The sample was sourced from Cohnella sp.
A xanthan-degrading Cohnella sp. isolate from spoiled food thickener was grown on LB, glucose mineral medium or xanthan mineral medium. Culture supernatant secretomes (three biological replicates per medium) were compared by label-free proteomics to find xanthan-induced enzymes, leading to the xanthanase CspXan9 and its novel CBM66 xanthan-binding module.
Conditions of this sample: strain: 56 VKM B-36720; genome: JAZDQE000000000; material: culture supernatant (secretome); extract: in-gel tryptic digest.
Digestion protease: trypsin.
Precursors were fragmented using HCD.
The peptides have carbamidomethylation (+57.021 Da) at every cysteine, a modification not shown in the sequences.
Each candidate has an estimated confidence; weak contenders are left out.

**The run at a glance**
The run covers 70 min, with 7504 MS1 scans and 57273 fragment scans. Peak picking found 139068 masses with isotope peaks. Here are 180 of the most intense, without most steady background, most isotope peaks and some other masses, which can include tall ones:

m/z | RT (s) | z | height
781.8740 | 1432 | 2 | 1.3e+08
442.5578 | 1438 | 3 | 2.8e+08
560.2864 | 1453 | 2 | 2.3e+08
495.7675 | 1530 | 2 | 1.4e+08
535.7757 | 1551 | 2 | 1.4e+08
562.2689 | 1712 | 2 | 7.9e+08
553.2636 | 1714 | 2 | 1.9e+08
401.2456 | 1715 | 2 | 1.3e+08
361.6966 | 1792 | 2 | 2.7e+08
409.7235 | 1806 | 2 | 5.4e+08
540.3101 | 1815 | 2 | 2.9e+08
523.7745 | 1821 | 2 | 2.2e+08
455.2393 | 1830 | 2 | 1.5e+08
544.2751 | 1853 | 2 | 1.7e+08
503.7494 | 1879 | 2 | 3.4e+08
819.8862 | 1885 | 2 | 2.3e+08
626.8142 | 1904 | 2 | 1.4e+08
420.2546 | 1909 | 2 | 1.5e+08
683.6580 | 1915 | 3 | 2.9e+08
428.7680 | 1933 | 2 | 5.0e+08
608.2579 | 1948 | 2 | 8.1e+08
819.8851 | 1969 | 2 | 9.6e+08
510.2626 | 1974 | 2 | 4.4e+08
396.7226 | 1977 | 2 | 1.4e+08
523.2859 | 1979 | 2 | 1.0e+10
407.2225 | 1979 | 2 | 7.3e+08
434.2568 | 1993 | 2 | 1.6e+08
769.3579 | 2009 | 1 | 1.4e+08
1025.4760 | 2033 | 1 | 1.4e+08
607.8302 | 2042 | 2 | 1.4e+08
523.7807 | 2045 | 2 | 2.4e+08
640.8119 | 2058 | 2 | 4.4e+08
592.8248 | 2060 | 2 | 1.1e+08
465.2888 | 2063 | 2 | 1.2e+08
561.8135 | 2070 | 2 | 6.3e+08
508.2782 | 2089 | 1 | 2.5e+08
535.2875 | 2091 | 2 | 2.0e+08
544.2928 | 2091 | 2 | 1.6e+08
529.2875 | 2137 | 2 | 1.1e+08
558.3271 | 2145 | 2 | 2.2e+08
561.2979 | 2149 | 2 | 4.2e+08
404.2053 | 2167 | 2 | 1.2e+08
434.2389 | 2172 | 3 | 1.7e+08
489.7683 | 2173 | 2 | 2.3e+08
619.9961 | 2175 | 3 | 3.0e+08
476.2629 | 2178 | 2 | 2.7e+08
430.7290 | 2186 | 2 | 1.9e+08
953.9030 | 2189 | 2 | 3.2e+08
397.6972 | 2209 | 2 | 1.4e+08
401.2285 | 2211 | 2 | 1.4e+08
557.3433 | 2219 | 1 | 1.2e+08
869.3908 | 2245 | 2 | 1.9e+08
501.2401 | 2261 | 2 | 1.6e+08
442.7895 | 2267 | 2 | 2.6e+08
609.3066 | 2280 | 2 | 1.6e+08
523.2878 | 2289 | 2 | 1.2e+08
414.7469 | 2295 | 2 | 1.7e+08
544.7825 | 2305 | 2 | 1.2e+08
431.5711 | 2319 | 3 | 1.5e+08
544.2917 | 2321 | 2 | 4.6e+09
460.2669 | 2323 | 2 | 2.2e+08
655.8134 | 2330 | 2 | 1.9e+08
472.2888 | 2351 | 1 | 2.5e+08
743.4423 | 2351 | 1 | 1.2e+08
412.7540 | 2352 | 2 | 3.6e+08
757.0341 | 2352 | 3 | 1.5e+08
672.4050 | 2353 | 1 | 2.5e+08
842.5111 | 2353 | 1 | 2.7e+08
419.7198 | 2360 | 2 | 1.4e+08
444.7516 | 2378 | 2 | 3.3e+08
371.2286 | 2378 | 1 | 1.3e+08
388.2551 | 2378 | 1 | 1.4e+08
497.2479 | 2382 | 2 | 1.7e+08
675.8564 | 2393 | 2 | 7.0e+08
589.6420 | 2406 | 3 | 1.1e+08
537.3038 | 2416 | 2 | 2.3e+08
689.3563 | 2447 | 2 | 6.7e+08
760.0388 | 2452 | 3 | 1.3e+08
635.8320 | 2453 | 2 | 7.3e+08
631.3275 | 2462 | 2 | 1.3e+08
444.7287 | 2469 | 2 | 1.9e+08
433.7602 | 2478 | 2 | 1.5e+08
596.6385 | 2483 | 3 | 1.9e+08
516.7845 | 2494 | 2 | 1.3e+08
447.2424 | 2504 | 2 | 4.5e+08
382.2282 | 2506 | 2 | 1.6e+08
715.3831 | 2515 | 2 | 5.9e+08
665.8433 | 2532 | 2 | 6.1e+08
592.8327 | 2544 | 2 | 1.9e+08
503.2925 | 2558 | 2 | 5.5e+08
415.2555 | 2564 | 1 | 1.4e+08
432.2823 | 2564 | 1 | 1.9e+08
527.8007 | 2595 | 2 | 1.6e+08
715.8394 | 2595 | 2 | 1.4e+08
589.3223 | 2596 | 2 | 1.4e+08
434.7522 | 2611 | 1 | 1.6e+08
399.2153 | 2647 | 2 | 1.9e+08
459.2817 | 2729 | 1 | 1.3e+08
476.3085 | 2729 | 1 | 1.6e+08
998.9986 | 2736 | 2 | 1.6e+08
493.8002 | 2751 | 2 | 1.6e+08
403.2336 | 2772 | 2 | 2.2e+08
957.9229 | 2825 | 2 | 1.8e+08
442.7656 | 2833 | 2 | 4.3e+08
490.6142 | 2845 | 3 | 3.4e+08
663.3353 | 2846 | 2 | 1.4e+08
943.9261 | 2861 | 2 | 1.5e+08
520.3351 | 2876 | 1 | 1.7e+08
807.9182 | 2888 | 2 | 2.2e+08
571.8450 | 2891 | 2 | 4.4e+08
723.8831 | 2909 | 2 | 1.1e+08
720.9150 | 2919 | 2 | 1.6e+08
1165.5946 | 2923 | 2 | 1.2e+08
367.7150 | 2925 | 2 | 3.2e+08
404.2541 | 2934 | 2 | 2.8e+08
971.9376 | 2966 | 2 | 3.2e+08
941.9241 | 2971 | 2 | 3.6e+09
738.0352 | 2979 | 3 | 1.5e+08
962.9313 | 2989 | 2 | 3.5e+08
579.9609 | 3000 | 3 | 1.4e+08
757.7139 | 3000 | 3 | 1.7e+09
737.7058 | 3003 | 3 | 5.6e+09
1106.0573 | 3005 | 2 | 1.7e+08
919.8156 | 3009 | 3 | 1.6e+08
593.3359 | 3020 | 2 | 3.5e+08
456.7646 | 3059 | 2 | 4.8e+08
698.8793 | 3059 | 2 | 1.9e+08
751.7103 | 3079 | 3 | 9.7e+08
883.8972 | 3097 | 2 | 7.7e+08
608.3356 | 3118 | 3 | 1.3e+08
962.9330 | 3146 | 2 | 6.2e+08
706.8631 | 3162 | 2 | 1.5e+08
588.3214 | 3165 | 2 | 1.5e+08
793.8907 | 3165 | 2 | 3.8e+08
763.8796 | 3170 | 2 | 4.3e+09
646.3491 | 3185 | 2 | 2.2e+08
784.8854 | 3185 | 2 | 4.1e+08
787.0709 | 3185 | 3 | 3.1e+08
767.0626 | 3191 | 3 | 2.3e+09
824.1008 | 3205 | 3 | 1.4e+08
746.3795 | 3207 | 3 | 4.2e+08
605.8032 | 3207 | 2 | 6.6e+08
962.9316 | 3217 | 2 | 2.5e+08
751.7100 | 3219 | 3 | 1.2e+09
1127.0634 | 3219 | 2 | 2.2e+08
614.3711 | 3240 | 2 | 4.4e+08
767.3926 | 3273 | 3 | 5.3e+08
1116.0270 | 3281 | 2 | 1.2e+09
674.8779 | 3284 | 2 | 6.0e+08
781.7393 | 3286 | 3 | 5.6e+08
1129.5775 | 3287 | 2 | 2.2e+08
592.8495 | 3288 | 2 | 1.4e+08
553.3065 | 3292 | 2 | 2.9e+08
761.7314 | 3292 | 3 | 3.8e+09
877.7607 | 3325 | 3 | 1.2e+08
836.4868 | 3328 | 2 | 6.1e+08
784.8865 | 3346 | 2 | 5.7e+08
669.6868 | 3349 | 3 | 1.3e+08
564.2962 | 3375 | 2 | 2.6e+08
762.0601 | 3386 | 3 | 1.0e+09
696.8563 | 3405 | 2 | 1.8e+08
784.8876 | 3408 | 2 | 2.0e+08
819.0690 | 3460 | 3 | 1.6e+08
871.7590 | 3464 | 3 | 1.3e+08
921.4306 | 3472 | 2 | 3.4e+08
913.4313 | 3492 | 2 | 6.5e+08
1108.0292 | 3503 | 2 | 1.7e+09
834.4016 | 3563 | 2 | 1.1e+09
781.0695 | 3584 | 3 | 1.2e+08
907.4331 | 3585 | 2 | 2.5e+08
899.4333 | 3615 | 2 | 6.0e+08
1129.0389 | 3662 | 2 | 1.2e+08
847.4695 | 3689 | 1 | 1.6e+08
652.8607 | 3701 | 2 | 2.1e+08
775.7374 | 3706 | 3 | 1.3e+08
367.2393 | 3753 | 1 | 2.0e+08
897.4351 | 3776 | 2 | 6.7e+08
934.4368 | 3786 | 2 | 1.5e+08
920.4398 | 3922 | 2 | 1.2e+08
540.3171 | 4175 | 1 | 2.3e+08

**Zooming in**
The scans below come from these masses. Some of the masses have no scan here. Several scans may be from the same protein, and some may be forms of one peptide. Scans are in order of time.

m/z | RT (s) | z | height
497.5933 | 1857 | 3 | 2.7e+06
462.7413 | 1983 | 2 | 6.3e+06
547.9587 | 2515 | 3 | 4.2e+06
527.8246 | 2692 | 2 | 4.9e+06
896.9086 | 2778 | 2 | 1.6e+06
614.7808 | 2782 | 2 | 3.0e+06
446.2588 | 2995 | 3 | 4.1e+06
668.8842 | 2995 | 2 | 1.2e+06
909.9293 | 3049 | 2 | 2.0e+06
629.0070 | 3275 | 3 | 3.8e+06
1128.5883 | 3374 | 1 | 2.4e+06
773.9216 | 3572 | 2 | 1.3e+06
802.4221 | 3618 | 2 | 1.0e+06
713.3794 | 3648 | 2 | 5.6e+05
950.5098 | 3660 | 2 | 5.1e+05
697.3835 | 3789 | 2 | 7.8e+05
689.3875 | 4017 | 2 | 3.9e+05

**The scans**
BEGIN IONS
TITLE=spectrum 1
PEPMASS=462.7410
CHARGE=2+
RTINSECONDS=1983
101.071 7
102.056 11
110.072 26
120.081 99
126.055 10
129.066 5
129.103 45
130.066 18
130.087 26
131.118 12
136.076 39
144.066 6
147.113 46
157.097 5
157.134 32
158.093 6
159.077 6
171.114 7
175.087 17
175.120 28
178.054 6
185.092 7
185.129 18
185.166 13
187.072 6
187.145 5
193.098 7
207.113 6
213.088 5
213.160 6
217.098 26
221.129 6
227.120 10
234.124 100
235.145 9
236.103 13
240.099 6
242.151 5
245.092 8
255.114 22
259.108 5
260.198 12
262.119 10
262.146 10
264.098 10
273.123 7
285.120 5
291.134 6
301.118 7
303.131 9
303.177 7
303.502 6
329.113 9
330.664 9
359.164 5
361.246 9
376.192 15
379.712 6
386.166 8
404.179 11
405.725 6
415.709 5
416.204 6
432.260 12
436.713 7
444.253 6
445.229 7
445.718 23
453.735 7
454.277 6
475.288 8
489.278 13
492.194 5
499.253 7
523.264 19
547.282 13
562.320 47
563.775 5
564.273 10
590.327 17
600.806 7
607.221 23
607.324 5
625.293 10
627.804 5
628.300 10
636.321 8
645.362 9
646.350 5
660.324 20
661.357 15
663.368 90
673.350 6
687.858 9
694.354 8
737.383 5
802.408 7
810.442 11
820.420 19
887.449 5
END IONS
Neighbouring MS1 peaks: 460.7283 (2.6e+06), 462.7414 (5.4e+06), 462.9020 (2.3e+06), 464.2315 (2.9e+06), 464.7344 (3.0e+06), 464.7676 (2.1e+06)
Assignment: NFTSNTLK 90%
Interpreted peaks: 234.124 (a2), 120.081 (imm F), 663.368 (y6), 562.320 (y5), 147.113 (y1), 129.103 (y1-H2O), 130.087 (y1-NH3), 260.198 (y2), 810.442 (y7), 404.179 (TSNT internal), 262.119 (b2), 645.362 (y6-H2O), 303.131 (TSN internal), 361.246 (y3), 475.288 (y4), 245.092 (b2-NH3), 453.735 (precursor-H2O++), 405.725 (y7++), 285.120 (TSN-H2O internal)

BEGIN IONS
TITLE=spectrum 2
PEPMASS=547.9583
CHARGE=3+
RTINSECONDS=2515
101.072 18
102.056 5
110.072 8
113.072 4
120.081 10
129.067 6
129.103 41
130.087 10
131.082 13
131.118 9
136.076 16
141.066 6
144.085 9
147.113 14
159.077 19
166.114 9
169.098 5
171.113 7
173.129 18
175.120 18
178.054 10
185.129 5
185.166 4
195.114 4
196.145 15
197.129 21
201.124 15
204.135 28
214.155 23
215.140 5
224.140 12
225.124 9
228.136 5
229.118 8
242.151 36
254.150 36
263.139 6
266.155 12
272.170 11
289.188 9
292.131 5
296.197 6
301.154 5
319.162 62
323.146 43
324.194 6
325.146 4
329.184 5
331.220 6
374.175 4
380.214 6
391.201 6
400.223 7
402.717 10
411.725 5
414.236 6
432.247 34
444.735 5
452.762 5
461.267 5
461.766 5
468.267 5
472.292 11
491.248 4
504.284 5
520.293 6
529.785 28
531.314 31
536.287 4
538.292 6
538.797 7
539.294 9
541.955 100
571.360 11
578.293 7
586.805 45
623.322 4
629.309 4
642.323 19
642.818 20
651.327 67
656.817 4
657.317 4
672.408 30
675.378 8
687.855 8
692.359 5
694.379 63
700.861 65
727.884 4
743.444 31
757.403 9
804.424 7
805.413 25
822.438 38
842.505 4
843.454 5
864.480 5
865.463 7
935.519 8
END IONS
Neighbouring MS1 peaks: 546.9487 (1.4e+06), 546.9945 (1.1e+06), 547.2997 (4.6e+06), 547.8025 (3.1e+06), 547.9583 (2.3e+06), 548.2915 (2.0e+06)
Assignment: QLVQ[+0.9840]NGIELDAERR 90%; QLVQN[+0.9840]GIELDAERR 10%
Interpreted peaks (first sequence): 541.955 (precursor-H2O+++), 651.327 (y11++), 700.861 (y12++), 586.805 (y10++), 242.151 (b2), 529.785 (y9++), 214.155 (a2), 642.818 (y11-NH3++), 642.323 (y11-H2O++), 175.120 (y1), 101.072 (a1), 266.155 (y4++), 224.140 (b2-H2O), 166.114 (y2++), 225.124 (b2-NH3), 757.403 (y13++), 578.293 (y10-NH3++), 331.220 (y2), 380.214 (y6++), 324.194 (b3-NH3), 102.056 (imm E), 444.735 (y7++), 623.322 (b6-H2O)

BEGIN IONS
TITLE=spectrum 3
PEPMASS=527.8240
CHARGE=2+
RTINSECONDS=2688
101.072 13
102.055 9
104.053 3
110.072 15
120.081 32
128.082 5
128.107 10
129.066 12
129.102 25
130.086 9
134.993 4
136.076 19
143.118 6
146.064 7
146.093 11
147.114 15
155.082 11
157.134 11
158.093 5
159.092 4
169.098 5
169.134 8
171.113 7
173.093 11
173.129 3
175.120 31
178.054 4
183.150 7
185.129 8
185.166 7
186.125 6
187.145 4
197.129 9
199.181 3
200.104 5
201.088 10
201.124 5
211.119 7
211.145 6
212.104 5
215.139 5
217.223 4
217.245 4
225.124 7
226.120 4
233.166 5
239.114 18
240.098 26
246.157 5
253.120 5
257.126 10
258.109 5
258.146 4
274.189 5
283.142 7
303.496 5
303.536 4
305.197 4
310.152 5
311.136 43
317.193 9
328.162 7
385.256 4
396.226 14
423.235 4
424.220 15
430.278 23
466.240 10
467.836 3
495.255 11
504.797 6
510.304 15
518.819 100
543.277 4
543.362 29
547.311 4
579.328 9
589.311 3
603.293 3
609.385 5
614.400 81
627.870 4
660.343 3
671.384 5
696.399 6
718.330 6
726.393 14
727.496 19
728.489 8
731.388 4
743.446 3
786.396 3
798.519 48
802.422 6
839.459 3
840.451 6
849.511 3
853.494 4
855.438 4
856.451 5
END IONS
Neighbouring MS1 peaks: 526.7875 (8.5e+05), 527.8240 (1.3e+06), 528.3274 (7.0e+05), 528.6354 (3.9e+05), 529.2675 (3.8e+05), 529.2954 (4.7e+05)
Assignment: QQAIAIIAAR 99%
Interpreted peaks: 518.819 (precursor-H2O++), 614.400 (y6), 798.519 (y8), 311.136 (b3-NH3), 175.120 (y1), 543.362 (y5), 240.098 (b2-NH3), 430.278 (y4), 727.496 (y7), 239.114 (b2-H2O), 424.220 (b4-NH3), 101.072 (a1), 495.255 (b5-NH3), 157.134 (AI-CO internal), 257.126 (b2), 317.193 (y3), 185.129 (AI internal), 328.162 (b3), 310.152 (b3-H2O), 246.157 (y2), 158.093 (y1-NH3), 200.104 (QA internal), 423.235 (b4-H2O)

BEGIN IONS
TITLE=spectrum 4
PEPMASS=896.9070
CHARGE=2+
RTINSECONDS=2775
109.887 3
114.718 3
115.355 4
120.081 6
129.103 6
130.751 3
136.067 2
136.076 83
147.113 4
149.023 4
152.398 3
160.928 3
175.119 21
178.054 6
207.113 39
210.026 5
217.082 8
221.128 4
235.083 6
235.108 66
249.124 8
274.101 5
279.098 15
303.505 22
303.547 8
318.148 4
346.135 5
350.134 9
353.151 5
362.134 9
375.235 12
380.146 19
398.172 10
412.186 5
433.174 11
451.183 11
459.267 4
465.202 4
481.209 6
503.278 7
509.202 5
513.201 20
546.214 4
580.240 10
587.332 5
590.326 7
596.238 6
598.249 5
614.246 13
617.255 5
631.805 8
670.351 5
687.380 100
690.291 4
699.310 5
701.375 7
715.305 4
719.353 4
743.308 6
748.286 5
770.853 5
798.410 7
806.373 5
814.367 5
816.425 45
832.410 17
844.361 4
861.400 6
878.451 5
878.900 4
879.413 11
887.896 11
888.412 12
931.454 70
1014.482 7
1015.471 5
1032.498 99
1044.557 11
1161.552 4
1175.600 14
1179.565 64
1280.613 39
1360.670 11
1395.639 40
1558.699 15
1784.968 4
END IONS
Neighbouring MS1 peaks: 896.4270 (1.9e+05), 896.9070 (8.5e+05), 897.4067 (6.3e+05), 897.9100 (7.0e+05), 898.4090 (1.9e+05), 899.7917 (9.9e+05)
Assignment: YAYDTFTDEPSQSLR 99%
Interpreted peaks: 687.380 (y6), 1032.498 (y9), 136.076 (imm Y), 931.454 (y8), 235.108 (b2), 1179.565 (y10), 816.425 (y7), 1395.639 (y12), 207.113 (a2), 1280.613 (y11), 175.119 (y1), 513.201 (b4), 380.146 (YDT internal), 1558.699 (y13), 279.098 (YD internal), 614.246 (b5), 375.235 (y3), 451.183 (AYDT internal), 887.896 (precursor-H2O++), 398.172 (b3), 350.134 (AYD internal), 362.134 (YDT-H2O internal), 631.805 (y11-H2O++), 249.124 (TF internal), 217.082 (DT internal), 798.410 (y7-H2O), 1014.482 (y9-H2O), 590.326 (y5), 596.238 (b5-H2O), 743.308 (b6-H2O), 120.081 (imm F), 770.853 (y13-H2O++), 806.373 (y14-H2O++), 1015.471 (y9-NH3), 670.351 (y6-NH3), 1161.552 (y10-H2O), 221.128 (TF-CO internal), 465.202 (DTFT internal)

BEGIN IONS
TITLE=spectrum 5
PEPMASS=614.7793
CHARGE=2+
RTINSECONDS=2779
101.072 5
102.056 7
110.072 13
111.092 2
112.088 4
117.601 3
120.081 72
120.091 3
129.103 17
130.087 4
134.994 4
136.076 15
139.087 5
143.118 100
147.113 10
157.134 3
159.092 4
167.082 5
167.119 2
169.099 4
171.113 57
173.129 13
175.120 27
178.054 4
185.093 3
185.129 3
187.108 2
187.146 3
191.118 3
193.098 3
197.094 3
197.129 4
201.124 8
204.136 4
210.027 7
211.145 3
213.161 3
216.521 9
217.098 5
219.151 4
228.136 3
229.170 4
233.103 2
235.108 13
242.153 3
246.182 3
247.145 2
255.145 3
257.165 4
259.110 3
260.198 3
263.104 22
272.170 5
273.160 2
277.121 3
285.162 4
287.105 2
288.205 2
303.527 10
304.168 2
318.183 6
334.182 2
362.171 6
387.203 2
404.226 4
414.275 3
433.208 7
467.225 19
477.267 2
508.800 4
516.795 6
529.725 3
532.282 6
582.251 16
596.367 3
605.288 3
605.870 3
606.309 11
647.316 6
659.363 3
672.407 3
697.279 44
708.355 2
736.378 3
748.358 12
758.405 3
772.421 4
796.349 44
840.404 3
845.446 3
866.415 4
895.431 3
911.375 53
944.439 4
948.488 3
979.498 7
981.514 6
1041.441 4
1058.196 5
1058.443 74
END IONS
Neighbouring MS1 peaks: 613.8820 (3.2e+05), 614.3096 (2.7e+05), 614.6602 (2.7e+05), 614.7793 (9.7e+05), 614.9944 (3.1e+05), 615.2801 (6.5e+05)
Assignment: AVFDVDDYER 99%
Interpreted peaks: 143.118 (a2), 1058.443 (y8), 120.081 (imm F), 171.113 (b2), 911.375 (y7), 697.279 (y5), 796.349 (y6), 175.120 (y1), 263.104 (FD internal), 467.225 (y3), 582.251 (y4), 136.076 (imm Y), 235.108 (FD-CO internal), 102.056 (imm E), 433.208 (b4), 362.171 (VFD internal), 318.183 (b3), 532.282 (b5), 219.151 (VF-CO internal), 112.088 (imm R-NH3), 529.725 (y8++), 247.145 (VF internal)

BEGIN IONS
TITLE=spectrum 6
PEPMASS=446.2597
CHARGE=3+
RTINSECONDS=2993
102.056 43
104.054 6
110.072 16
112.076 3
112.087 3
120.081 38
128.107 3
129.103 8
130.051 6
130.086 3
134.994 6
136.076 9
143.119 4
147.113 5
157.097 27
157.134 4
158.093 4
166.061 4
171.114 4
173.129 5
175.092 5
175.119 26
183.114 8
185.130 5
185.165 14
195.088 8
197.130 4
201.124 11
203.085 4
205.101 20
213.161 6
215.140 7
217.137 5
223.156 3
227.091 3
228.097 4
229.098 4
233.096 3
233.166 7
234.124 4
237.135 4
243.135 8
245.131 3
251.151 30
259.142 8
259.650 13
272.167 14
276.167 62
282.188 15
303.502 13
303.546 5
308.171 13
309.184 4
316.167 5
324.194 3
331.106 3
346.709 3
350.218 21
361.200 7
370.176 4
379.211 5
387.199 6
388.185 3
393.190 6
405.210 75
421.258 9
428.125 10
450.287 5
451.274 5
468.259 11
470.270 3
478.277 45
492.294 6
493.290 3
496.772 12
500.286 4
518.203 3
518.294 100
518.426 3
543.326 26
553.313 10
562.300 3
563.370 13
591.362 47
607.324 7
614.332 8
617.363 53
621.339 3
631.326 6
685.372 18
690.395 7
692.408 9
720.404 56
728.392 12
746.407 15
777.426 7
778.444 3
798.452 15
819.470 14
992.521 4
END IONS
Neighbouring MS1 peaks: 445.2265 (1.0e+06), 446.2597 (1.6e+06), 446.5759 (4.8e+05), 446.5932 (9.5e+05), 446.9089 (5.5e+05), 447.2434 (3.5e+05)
Assignment: LHVAGIEVLETR 99%
Interpreted peaks: 518.294 (y4), 405.210 (y3), 276.167 (y2), 720.404 (b7), 617.363 (y5), 591.362 (b6), 478.277 (b5), 102.056 (imm E), 251.151 (b2), 175.119 (y1), 350.218 (b3), 110.072 (imm H), 746.407 (y6), 185.165 (VL-CO internal), 819.470 (b8), 259.650 (y4++), 308.171 (HVA internal), 563.370 (a6), 728.392 (y6-H2O), 692.408 (a7), 421.258 (b4), 259.142 (y2-NH3), 243.135 (IE internal), 215.140 (IE-CO internal), 213.161 (VL internal), 387.199 (y3-H2O), 237.135 (HV internal), 158.093 (y1-NH3), 309.184 (y5++), 143.119 (VA-CO internal), 500.286 (y4-H2O), 171.114 (VA internal), 223.156 (a2), 112.087 (imm R-NH3), 388.185 (y3-NH3)

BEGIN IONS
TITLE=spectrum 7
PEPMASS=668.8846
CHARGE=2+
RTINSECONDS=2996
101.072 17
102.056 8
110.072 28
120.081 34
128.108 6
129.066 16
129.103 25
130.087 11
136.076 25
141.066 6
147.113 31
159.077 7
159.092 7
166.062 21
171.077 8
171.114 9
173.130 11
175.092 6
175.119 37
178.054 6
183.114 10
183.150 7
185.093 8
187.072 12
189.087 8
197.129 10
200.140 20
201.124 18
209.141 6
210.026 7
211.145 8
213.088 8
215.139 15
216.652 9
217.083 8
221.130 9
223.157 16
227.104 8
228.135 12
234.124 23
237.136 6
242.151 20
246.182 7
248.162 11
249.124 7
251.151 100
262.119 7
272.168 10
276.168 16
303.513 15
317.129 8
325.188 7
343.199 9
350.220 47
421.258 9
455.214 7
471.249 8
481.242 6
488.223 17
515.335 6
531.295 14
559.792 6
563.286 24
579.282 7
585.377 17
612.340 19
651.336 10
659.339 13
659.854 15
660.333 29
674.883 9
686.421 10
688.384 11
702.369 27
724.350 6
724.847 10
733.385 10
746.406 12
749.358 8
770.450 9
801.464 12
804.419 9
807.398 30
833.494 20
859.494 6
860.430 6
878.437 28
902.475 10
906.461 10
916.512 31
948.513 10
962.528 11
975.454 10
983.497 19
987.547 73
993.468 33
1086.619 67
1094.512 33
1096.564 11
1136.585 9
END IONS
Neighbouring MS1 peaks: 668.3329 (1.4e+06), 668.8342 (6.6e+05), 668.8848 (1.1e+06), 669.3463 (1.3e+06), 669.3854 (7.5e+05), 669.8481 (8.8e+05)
Same neutral mass as scan 6, in a different charge state and at about the same time. The peaks in common include scan 6's b2, b3, b4, y1, y2 and y6.
Assignment: LHVAGIEVLETR 99%
Interpreted peaks: 251.151 (b2), 987.547 (y9), 1086.619 (y10), 350.220 (b3), 175.119 (y1), 916.512 (y8), 110.072 (imm H), 242.151 (AGI internal), 612.340 (y11++), 276.168 (y2), 223.157 (a2), 746.406 (y6), 801.464 (b8-H2O), 228.135 (VAG internal), 421.258 (b4), 102.056 (imm E), 471.249 (EVLE internal), 859.494 (y7)

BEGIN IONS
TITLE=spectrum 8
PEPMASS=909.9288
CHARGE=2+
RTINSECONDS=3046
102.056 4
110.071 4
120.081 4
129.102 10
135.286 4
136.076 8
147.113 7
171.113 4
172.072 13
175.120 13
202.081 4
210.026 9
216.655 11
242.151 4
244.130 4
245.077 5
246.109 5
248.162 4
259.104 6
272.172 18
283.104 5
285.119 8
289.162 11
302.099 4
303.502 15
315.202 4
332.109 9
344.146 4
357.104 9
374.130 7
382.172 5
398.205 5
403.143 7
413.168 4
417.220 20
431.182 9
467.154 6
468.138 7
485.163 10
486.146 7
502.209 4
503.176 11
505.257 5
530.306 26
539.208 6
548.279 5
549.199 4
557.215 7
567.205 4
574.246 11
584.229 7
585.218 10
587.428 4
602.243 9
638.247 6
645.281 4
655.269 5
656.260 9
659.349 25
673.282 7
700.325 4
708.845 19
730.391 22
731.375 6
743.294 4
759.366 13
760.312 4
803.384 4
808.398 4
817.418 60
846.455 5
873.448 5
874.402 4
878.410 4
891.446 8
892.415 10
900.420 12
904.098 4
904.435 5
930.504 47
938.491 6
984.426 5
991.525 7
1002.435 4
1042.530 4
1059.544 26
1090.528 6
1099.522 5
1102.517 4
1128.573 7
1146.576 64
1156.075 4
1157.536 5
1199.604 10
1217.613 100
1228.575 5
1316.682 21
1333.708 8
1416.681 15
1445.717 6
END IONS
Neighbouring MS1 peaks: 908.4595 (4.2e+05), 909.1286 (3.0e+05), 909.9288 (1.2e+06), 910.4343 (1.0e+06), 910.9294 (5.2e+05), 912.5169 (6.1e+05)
Assignment: GNSDEVASELSAELQNR 99%
Interpreted peaks: 1217.613 (y11), 1146.576 (y10), 817.418 (y7), 930.504 (y8), 1059.544 (y9), 530.306 (y4), 659.349 (y5), 730.391 (y6), 1316.682 (y12), 417.220 (y3), 175.120 (y1), 172.072 (b2), 503.176 (b5), 289.162 (y2), 574.246 (a6), 585.218 (b6-NH3), 1199.604 (y11-H2O), 485.163 (b5-H2O), 357.104 (b4-NH3), 656.260 (b7-NH3), 602.243 (b6), 332.109 (SDE internal), 673.282 (b7), 1128.573 (y10-H2O), 374.130 (b4), 584.229 (b6-H2O), 486.146 (b5-NH3), 1445.717 (y13), 259.104 (b3), 245.077 (DE internal), 655.269 (b7-H2O), 984.426 (b10-H2O), 344.146 (DEV internal), 1002.435 (b10), 171.113 (VA internal), 242.151 (LQ internal), 202.081 (NS internal), 760.312 (b8), 102.056 (imm E), 645.281 (a7)

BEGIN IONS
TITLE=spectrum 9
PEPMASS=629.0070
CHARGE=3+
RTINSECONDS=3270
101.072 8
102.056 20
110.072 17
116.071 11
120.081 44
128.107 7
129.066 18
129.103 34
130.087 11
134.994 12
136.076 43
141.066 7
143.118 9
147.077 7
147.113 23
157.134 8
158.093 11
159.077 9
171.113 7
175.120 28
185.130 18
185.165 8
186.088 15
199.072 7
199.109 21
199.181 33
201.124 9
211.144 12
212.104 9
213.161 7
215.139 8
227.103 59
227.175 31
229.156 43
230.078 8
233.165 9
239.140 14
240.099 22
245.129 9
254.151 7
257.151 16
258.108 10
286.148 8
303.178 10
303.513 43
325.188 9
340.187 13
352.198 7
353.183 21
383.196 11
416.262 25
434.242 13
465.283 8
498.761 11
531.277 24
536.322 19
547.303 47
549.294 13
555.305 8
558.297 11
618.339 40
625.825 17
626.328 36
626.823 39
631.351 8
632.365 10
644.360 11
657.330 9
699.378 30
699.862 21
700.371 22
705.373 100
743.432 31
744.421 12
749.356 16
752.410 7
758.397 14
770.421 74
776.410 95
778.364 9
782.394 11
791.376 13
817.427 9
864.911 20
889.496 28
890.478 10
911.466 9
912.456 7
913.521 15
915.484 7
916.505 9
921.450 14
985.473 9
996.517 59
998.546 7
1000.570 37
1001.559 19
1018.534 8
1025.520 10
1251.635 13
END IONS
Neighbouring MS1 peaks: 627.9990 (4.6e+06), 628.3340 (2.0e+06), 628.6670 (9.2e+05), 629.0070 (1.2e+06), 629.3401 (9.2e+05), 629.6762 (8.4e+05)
Assignment: LTHLAYAPEIASAMLQR 99%
Interpreted peaks: 705.373 (y6), 776.410 (y7), 770.421 (b7), 996.517 (b9), 547.303 (y4), 136.076 (imm Y), 618.339 (y5), 699.378 (b6), 889.496 (y8), 175.120 (y1), 416.262 (y3), 102.056 (imm E), 536.322 (b5), 110.072 (imm H), 758.397 (y7-H2O), 434.242 (b8++), 340.187 (PEI internal), 549.294 (y10-H2O++), 498.761 (b9++), 158.093 (y1-NH3), 558.297 (y10++), 303.178 (y2), 555.305 (b10++), 215.139 (b2), 1018.534 (y9), 101.072 (imm Q), 286.148 (y2-NH3), 465.283 (b4), 752.410 (b7-H2O), 352.198 (b3)

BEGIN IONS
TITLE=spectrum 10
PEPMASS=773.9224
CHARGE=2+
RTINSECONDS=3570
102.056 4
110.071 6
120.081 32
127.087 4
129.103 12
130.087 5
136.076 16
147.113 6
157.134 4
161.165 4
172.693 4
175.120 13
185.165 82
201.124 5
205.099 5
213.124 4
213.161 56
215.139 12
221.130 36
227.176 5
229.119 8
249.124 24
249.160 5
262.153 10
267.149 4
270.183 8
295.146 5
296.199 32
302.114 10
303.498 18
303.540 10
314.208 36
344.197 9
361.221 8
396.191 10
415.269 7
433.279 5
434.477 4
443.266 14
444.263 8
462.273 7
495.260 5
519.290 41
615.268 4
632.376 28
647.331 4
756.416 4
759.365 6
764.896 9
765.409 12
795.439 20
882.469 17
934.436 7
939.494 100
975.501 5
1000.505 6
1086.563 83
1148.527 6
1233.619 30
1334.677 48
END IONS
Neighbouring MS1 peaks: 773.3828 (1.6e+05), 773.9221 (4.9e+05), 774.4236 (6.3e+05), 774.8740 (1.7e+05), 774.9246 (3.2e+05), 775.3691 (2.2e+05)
Assignment: VITFFGSYIGTVSR 99%
Interpreted peaks: 939.494 (y9), 1086.563 (y10), 185.165 (a2), 213.161 (b2), 1334.677 (y12), 519.290 (y5), 314.208 (b3), 221.130 (TF-CO internal), 120.081 (imm F), 296.199 (b3-H2O), 632.376 (y6), 249.124 (TF internal), 795.439 (y7), 882.469 (y8), 136.076 (imm Y), 443.266 (b4-H2O), 175.120 (y1), 765.409 (precursor-NH3++), 215.139 (IT internal), 262.153 (y2), 396.191 (TFF internal), 344.197 (y3-NH3), 361.221 (y3), 444.263 (y4-H2O), 462.273 (y4), 205.099 (FG internal), 295.146 (FF internal), 201.124 (TV internal), 267.149 (FF-CO internal)

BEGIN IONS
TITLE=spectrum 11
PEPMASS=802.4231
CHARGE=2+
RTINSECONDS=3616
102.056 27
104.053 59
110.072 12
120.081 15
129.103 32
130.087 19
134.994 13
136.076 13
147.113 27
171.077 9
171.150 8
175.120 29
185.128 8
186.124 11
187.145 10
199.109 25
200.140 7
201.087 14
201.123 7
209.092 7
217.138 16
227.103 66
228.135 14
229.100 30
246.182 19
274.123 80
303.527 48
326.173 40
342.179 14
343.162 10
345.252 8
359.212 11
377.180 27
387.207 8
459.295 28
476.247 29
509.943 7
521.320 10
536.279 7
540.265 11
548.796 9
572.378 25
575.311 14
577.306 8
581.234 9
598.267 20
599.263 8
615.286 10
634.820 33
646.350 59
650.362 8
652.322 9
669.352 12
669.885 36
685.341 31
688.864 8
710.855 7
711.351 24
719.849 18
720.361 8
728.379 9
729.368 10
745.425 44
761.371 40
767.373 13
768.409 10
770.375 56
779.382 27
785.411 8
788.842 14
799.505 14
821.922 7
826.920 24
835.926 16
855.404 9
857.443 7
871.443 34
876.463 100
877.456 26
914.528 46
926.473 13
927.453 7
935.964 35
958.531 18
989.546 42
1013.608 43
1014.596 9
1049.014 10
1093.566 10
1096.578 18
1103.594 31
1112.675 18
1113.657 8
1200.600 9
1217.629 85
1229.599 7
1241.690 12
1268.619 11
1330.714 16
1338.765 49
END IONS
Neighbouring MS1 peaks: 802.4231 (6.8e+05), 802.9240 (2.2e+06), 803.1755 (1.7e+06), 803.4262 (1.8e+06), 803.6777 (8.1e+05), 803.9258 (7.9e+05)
Assignment: AAMINNLMVAVVSDR 99%
Interpreted peaks: 876.463 (y8), 1217.629 (y11), 274.123 (b3), 104.053 (imm M), 646.350 (y6), 745.425 (y7), 989.546 (y9), 1103.594 (y10), 175.120 (y1), 476.247 (y4), 377.180 (y3), 711.351 (b7-NH3), 598.267 (b6-NH3), 1330.714 (y12), 342.179 (INN internal), 575.311 (y5), 359.212 (a4), 615.286 (b6), 728.379 (b7), 1200.600 (y11-NH3), 387.207 (b4)

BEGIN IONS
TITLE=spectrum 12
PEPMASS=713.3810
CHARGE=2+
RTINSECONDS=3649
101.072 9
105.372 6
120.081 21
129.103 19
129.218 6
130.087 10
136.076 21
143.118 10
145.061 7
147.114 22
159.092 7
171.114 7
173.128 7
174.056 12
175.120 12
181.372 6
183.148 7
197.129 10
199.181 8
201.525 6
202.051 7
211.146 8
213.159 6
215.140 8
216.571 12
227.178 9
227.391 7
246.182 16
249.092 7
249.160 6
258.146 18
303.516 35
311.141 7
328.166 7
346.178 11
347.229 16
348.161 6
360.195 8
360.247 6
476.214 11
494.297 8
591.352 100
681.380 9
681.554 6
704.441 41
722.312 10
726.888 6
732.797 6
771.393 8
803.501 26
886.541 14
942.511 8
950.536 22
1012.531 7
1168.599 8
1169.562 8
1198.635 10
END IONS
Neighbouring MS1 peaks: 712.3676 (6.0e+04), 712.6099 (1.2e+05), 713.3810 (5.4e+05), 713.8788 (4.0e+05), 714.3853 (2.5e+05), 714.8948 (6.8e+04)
Assignment: SGLW[+31.9898]M[+15.9949]VLPFTVK 90%
Interpreted peaks: 591.352 (y5), 704.441 (y6), 803.501 (y7), 950.536 (y8), 147.114 (y1), 120.081 (imm F), 129.103 (y1-H2O), 258.146 (b3), 246.182 (y2), 347.229 (y3), 886.541 (y8-CH4SO), 476.214 (b4), 346.178 (PFT internal), 143.118 (GL-CO internal), 722.312 (b6), 130.087 (y1-NH3), 681.380 (precursor-CH4SO++), 360.195 (M[+15.9949]VL internal), 211.146 (LP internal), 1168.599 (y9), 494.297 (y4), 328.166 (PFT-H2O internal), 171.114 (GL internal), 159.092 (imm W), 145.061 (b2), 183.148 (LP-CO internal), 213.159 (VL internal)

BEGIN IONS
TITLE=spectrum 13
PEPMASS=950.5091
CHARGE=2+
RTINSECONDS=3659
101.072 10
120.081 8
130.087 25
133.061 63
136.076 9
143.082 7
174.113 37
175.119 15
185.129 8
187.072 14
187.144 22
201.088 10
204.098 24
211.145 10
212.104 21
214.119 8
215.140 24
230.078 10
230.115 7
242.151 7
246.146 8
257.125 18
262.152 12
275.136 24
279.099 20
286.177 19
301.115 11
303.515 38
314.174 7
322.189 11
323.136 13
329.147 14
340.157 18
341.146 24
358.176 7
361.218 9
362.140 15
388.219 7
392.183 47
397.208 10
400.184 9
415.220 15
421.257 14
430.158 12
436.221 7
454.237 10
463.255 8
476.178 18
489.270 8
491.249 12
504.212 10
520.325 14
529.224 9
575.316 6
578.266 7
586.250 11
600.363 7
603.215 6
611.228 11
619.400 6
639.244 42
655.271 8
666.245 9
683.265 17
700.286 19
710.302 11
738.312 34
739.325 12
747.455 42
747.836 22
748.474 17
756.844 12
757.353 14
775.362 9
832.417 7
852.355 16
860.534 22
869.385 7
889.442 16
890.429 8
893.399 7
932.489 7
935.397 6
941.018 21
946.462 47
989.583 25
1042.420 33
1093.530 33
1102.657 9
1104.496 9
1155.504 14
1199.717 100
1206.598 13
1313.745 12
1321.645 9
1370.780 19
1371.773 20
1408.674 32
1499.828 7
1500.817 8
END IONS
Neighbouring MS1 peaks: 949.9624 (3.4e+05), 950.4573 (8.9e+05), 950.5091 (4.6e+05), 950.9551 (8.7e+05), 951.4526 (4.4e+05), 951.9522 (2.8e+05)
Assignment: VNDAEGNPIEIGAVVVFR at M+1 99%
Interpreted peaks: 1199.717 (y11), 747.455 (y7), 989.583 (y9), 860.534 (y8), 1371.773 (y13 isotope), 700.286 (b7), 1370.780 (y13), 683.265 (b7-NH3), 175.119 (y1), 520.325 (y4), 329.147 (b3), 421.257 (y3), 1313.745 (y12), 430.158 (NDAE internal), 301.115 (NDA internal), 322.189 (y2), 586.250 (b6), 1102.657 (y10), 529.224 (b5), 400.184 (b4), 214.119 (b2), 120.081 (imm F), 1499.828 (y14), 242.151 (IGA internal), 600.363 (y11++), 893.399 (b9-NH3), 619.400 (y5)

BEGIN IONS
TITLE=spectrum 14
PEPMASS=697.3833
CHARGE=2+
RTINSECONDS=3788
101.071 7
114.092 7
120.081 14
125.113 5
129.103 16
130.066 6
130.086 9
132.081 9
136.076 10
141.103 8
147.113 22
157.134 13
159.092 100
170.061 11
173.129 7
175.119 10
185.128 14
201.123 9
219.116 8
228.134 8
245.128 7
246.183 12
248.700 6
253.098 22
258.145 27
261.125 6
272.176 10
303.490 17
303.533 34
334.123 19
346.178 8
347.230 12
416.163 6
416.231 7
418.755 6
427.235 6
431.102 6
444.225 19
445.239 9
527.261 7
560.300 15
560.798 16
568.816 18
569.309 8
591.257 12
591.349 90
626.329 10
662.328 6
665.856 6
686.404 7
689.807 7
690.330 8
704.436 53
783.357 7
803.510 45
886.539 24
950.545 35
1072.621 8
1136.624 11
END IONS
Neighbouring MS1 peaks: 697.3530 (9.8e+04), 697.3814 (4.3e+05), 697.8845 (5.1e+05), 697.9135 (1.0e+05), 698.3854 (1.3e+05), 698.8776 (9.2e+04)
Compared with scan 12, the neutral mass is about 32.00 Da lighter. Recurring here: that scan's b3, y1, y2, y3, y5, y6, y7 and y8. Shifted by that mass: scan 12's b4 to 444.225, b6 to 690.330, y9 to 1136.624.
Assignment: SGLWM[+15.9949]VLPFTVK 99%
Interpreted peaks: 159.092 (imm W), 591.349 (y5), 704.436 (y6), 803.510 (y7), 950.545 (y8), 258.145 (b3), 886.539 (y8-CH4SO), 147.113 (y1), 444.225 (b4), 334.123 (WM[+15.9949] internal), 568.816 (y9++), 560.798 (y9-NH3++ isotope), 129.103 (y1-H2O), 560.300 (y9-NH3++), 120.081 (imm F), 246.183 (y2), 347.230 (y3), 591.257 (b5), 1136.624 (y9), 626.329 (b6-CH4SO), 201.123 (TV internal), 130.086 (y1-NH3), 1072.621 (y9-CH4SO), 346.178 (PFT internal), 690.330 (b6), 416.231 (a4), 527.261 (b5-CH4SO), 173.129 (TV-CO internal), 245.128 (PF internal)

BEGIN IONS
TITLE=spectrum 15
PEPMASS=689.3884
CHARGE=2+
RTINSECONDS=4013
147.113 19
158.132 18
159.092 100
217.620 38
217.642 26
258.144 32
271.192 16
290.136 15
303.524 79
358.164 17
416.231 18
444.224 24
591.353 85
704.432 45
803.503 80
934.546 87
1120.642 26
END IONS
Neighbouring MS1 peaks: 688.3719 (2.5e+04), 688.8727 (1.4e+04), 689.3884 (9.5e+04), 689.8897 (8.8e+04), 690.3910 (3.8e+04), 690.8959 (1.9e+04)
Relative to scan 14, the neutral mass is about 15.99 Da lighter. The peaks in common include that scan's b3, b4, y1, y5, y6 and y7. Moved by the same mass: scan 14's y8 to 934.546.
Assignment: SGLWMVLPFTVK 99%
Interpreted peaks: 159.092 (imm W), 934.546 (y8), 591.353 (y5), 803.503 (y7), 704.432 (y6), 258.144 (b3), 444.224 (b4), 147.113 (y1), 416.231 (a4)

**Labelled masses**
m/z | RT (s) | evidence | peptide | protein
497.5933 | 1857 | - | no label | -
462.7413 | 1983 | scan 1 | NFTSNTLK | SPFH domain-containing protein (A0ABT6TFZ3)
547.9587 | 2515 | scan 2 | QLVQ[+0.9840]NGIELDAERR (site uncertain) | SPFH domain-containing protein (A0ABT6TFZ3)
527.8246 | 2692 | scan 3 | QQAIAIIAAR | SPFH domain-containing protein (A0ABT6TFZ3)
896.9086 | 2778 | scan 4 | YAYDTFTDEPSQSLR | SPFH domain-containing protein (A0ABT6TFZ3)
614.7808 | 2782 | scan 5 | AVFDVDDYER | SPFH domain-containing protein (A0ABT6TFZ3)
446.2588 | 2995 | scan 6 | LHVAGIEVLETR | SPFH domain-containing protein (A0ABT6TFZ3)
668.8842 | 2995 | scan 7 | LHVAGIEVLETR | SPFH domain-containing protein (A0ABT6TFZ3)
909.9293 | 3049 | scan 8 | GNSDEVASELSAELQNR | SPFH domain-containing protein (A0ABT6TFZ3)
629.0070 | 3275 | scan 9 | LTHLAYAPEIASAMLQR | SPFH domain-containing protein (A0ABT6TFZ3)
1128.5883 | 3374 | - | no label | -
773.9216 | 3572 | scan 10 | VITFFGSYIGTVSR | SPFH domain-containing protein (A0ABT6TFZ3)
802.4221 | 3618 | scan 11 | AAMINNLMVAVVSDR | SPFH domain-containing protein (A0ABT6TFZ3)
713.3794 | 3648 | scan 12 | SGLW[+31.9898]M[+15.9949]VLPFTVK | SPFH domain-containing protein (A0ABT6TFZ3)
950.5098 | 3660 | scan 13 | VNDAEGNPIEIGAVVVFR at M+1 | SPFH domain-containing protein (A0ABT6TFZ3)
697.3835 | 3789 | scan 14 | SGLWM[+15.9949]VLPFTVK | SPFH domain-containing protein (A0ABT6TFZ3)
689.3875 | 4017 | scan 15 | SGLWMVLPFTVK | SPFH domain-containing protein (A0ABT6TFZ3)

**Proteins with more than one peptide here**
- Scans 1, 2, 3, 4, 5, 6, 7, 8, 9, 10, 11, 12, 13, 14 and 15: 12 peptides of SPFH domain-containing protein (KB449_07870, A0ABT6TFZ3, Cohnella hashimotonis). These scans cover residues 70-95, 104-129, 136-145, 162-232 and 249-277 of its 290 residues.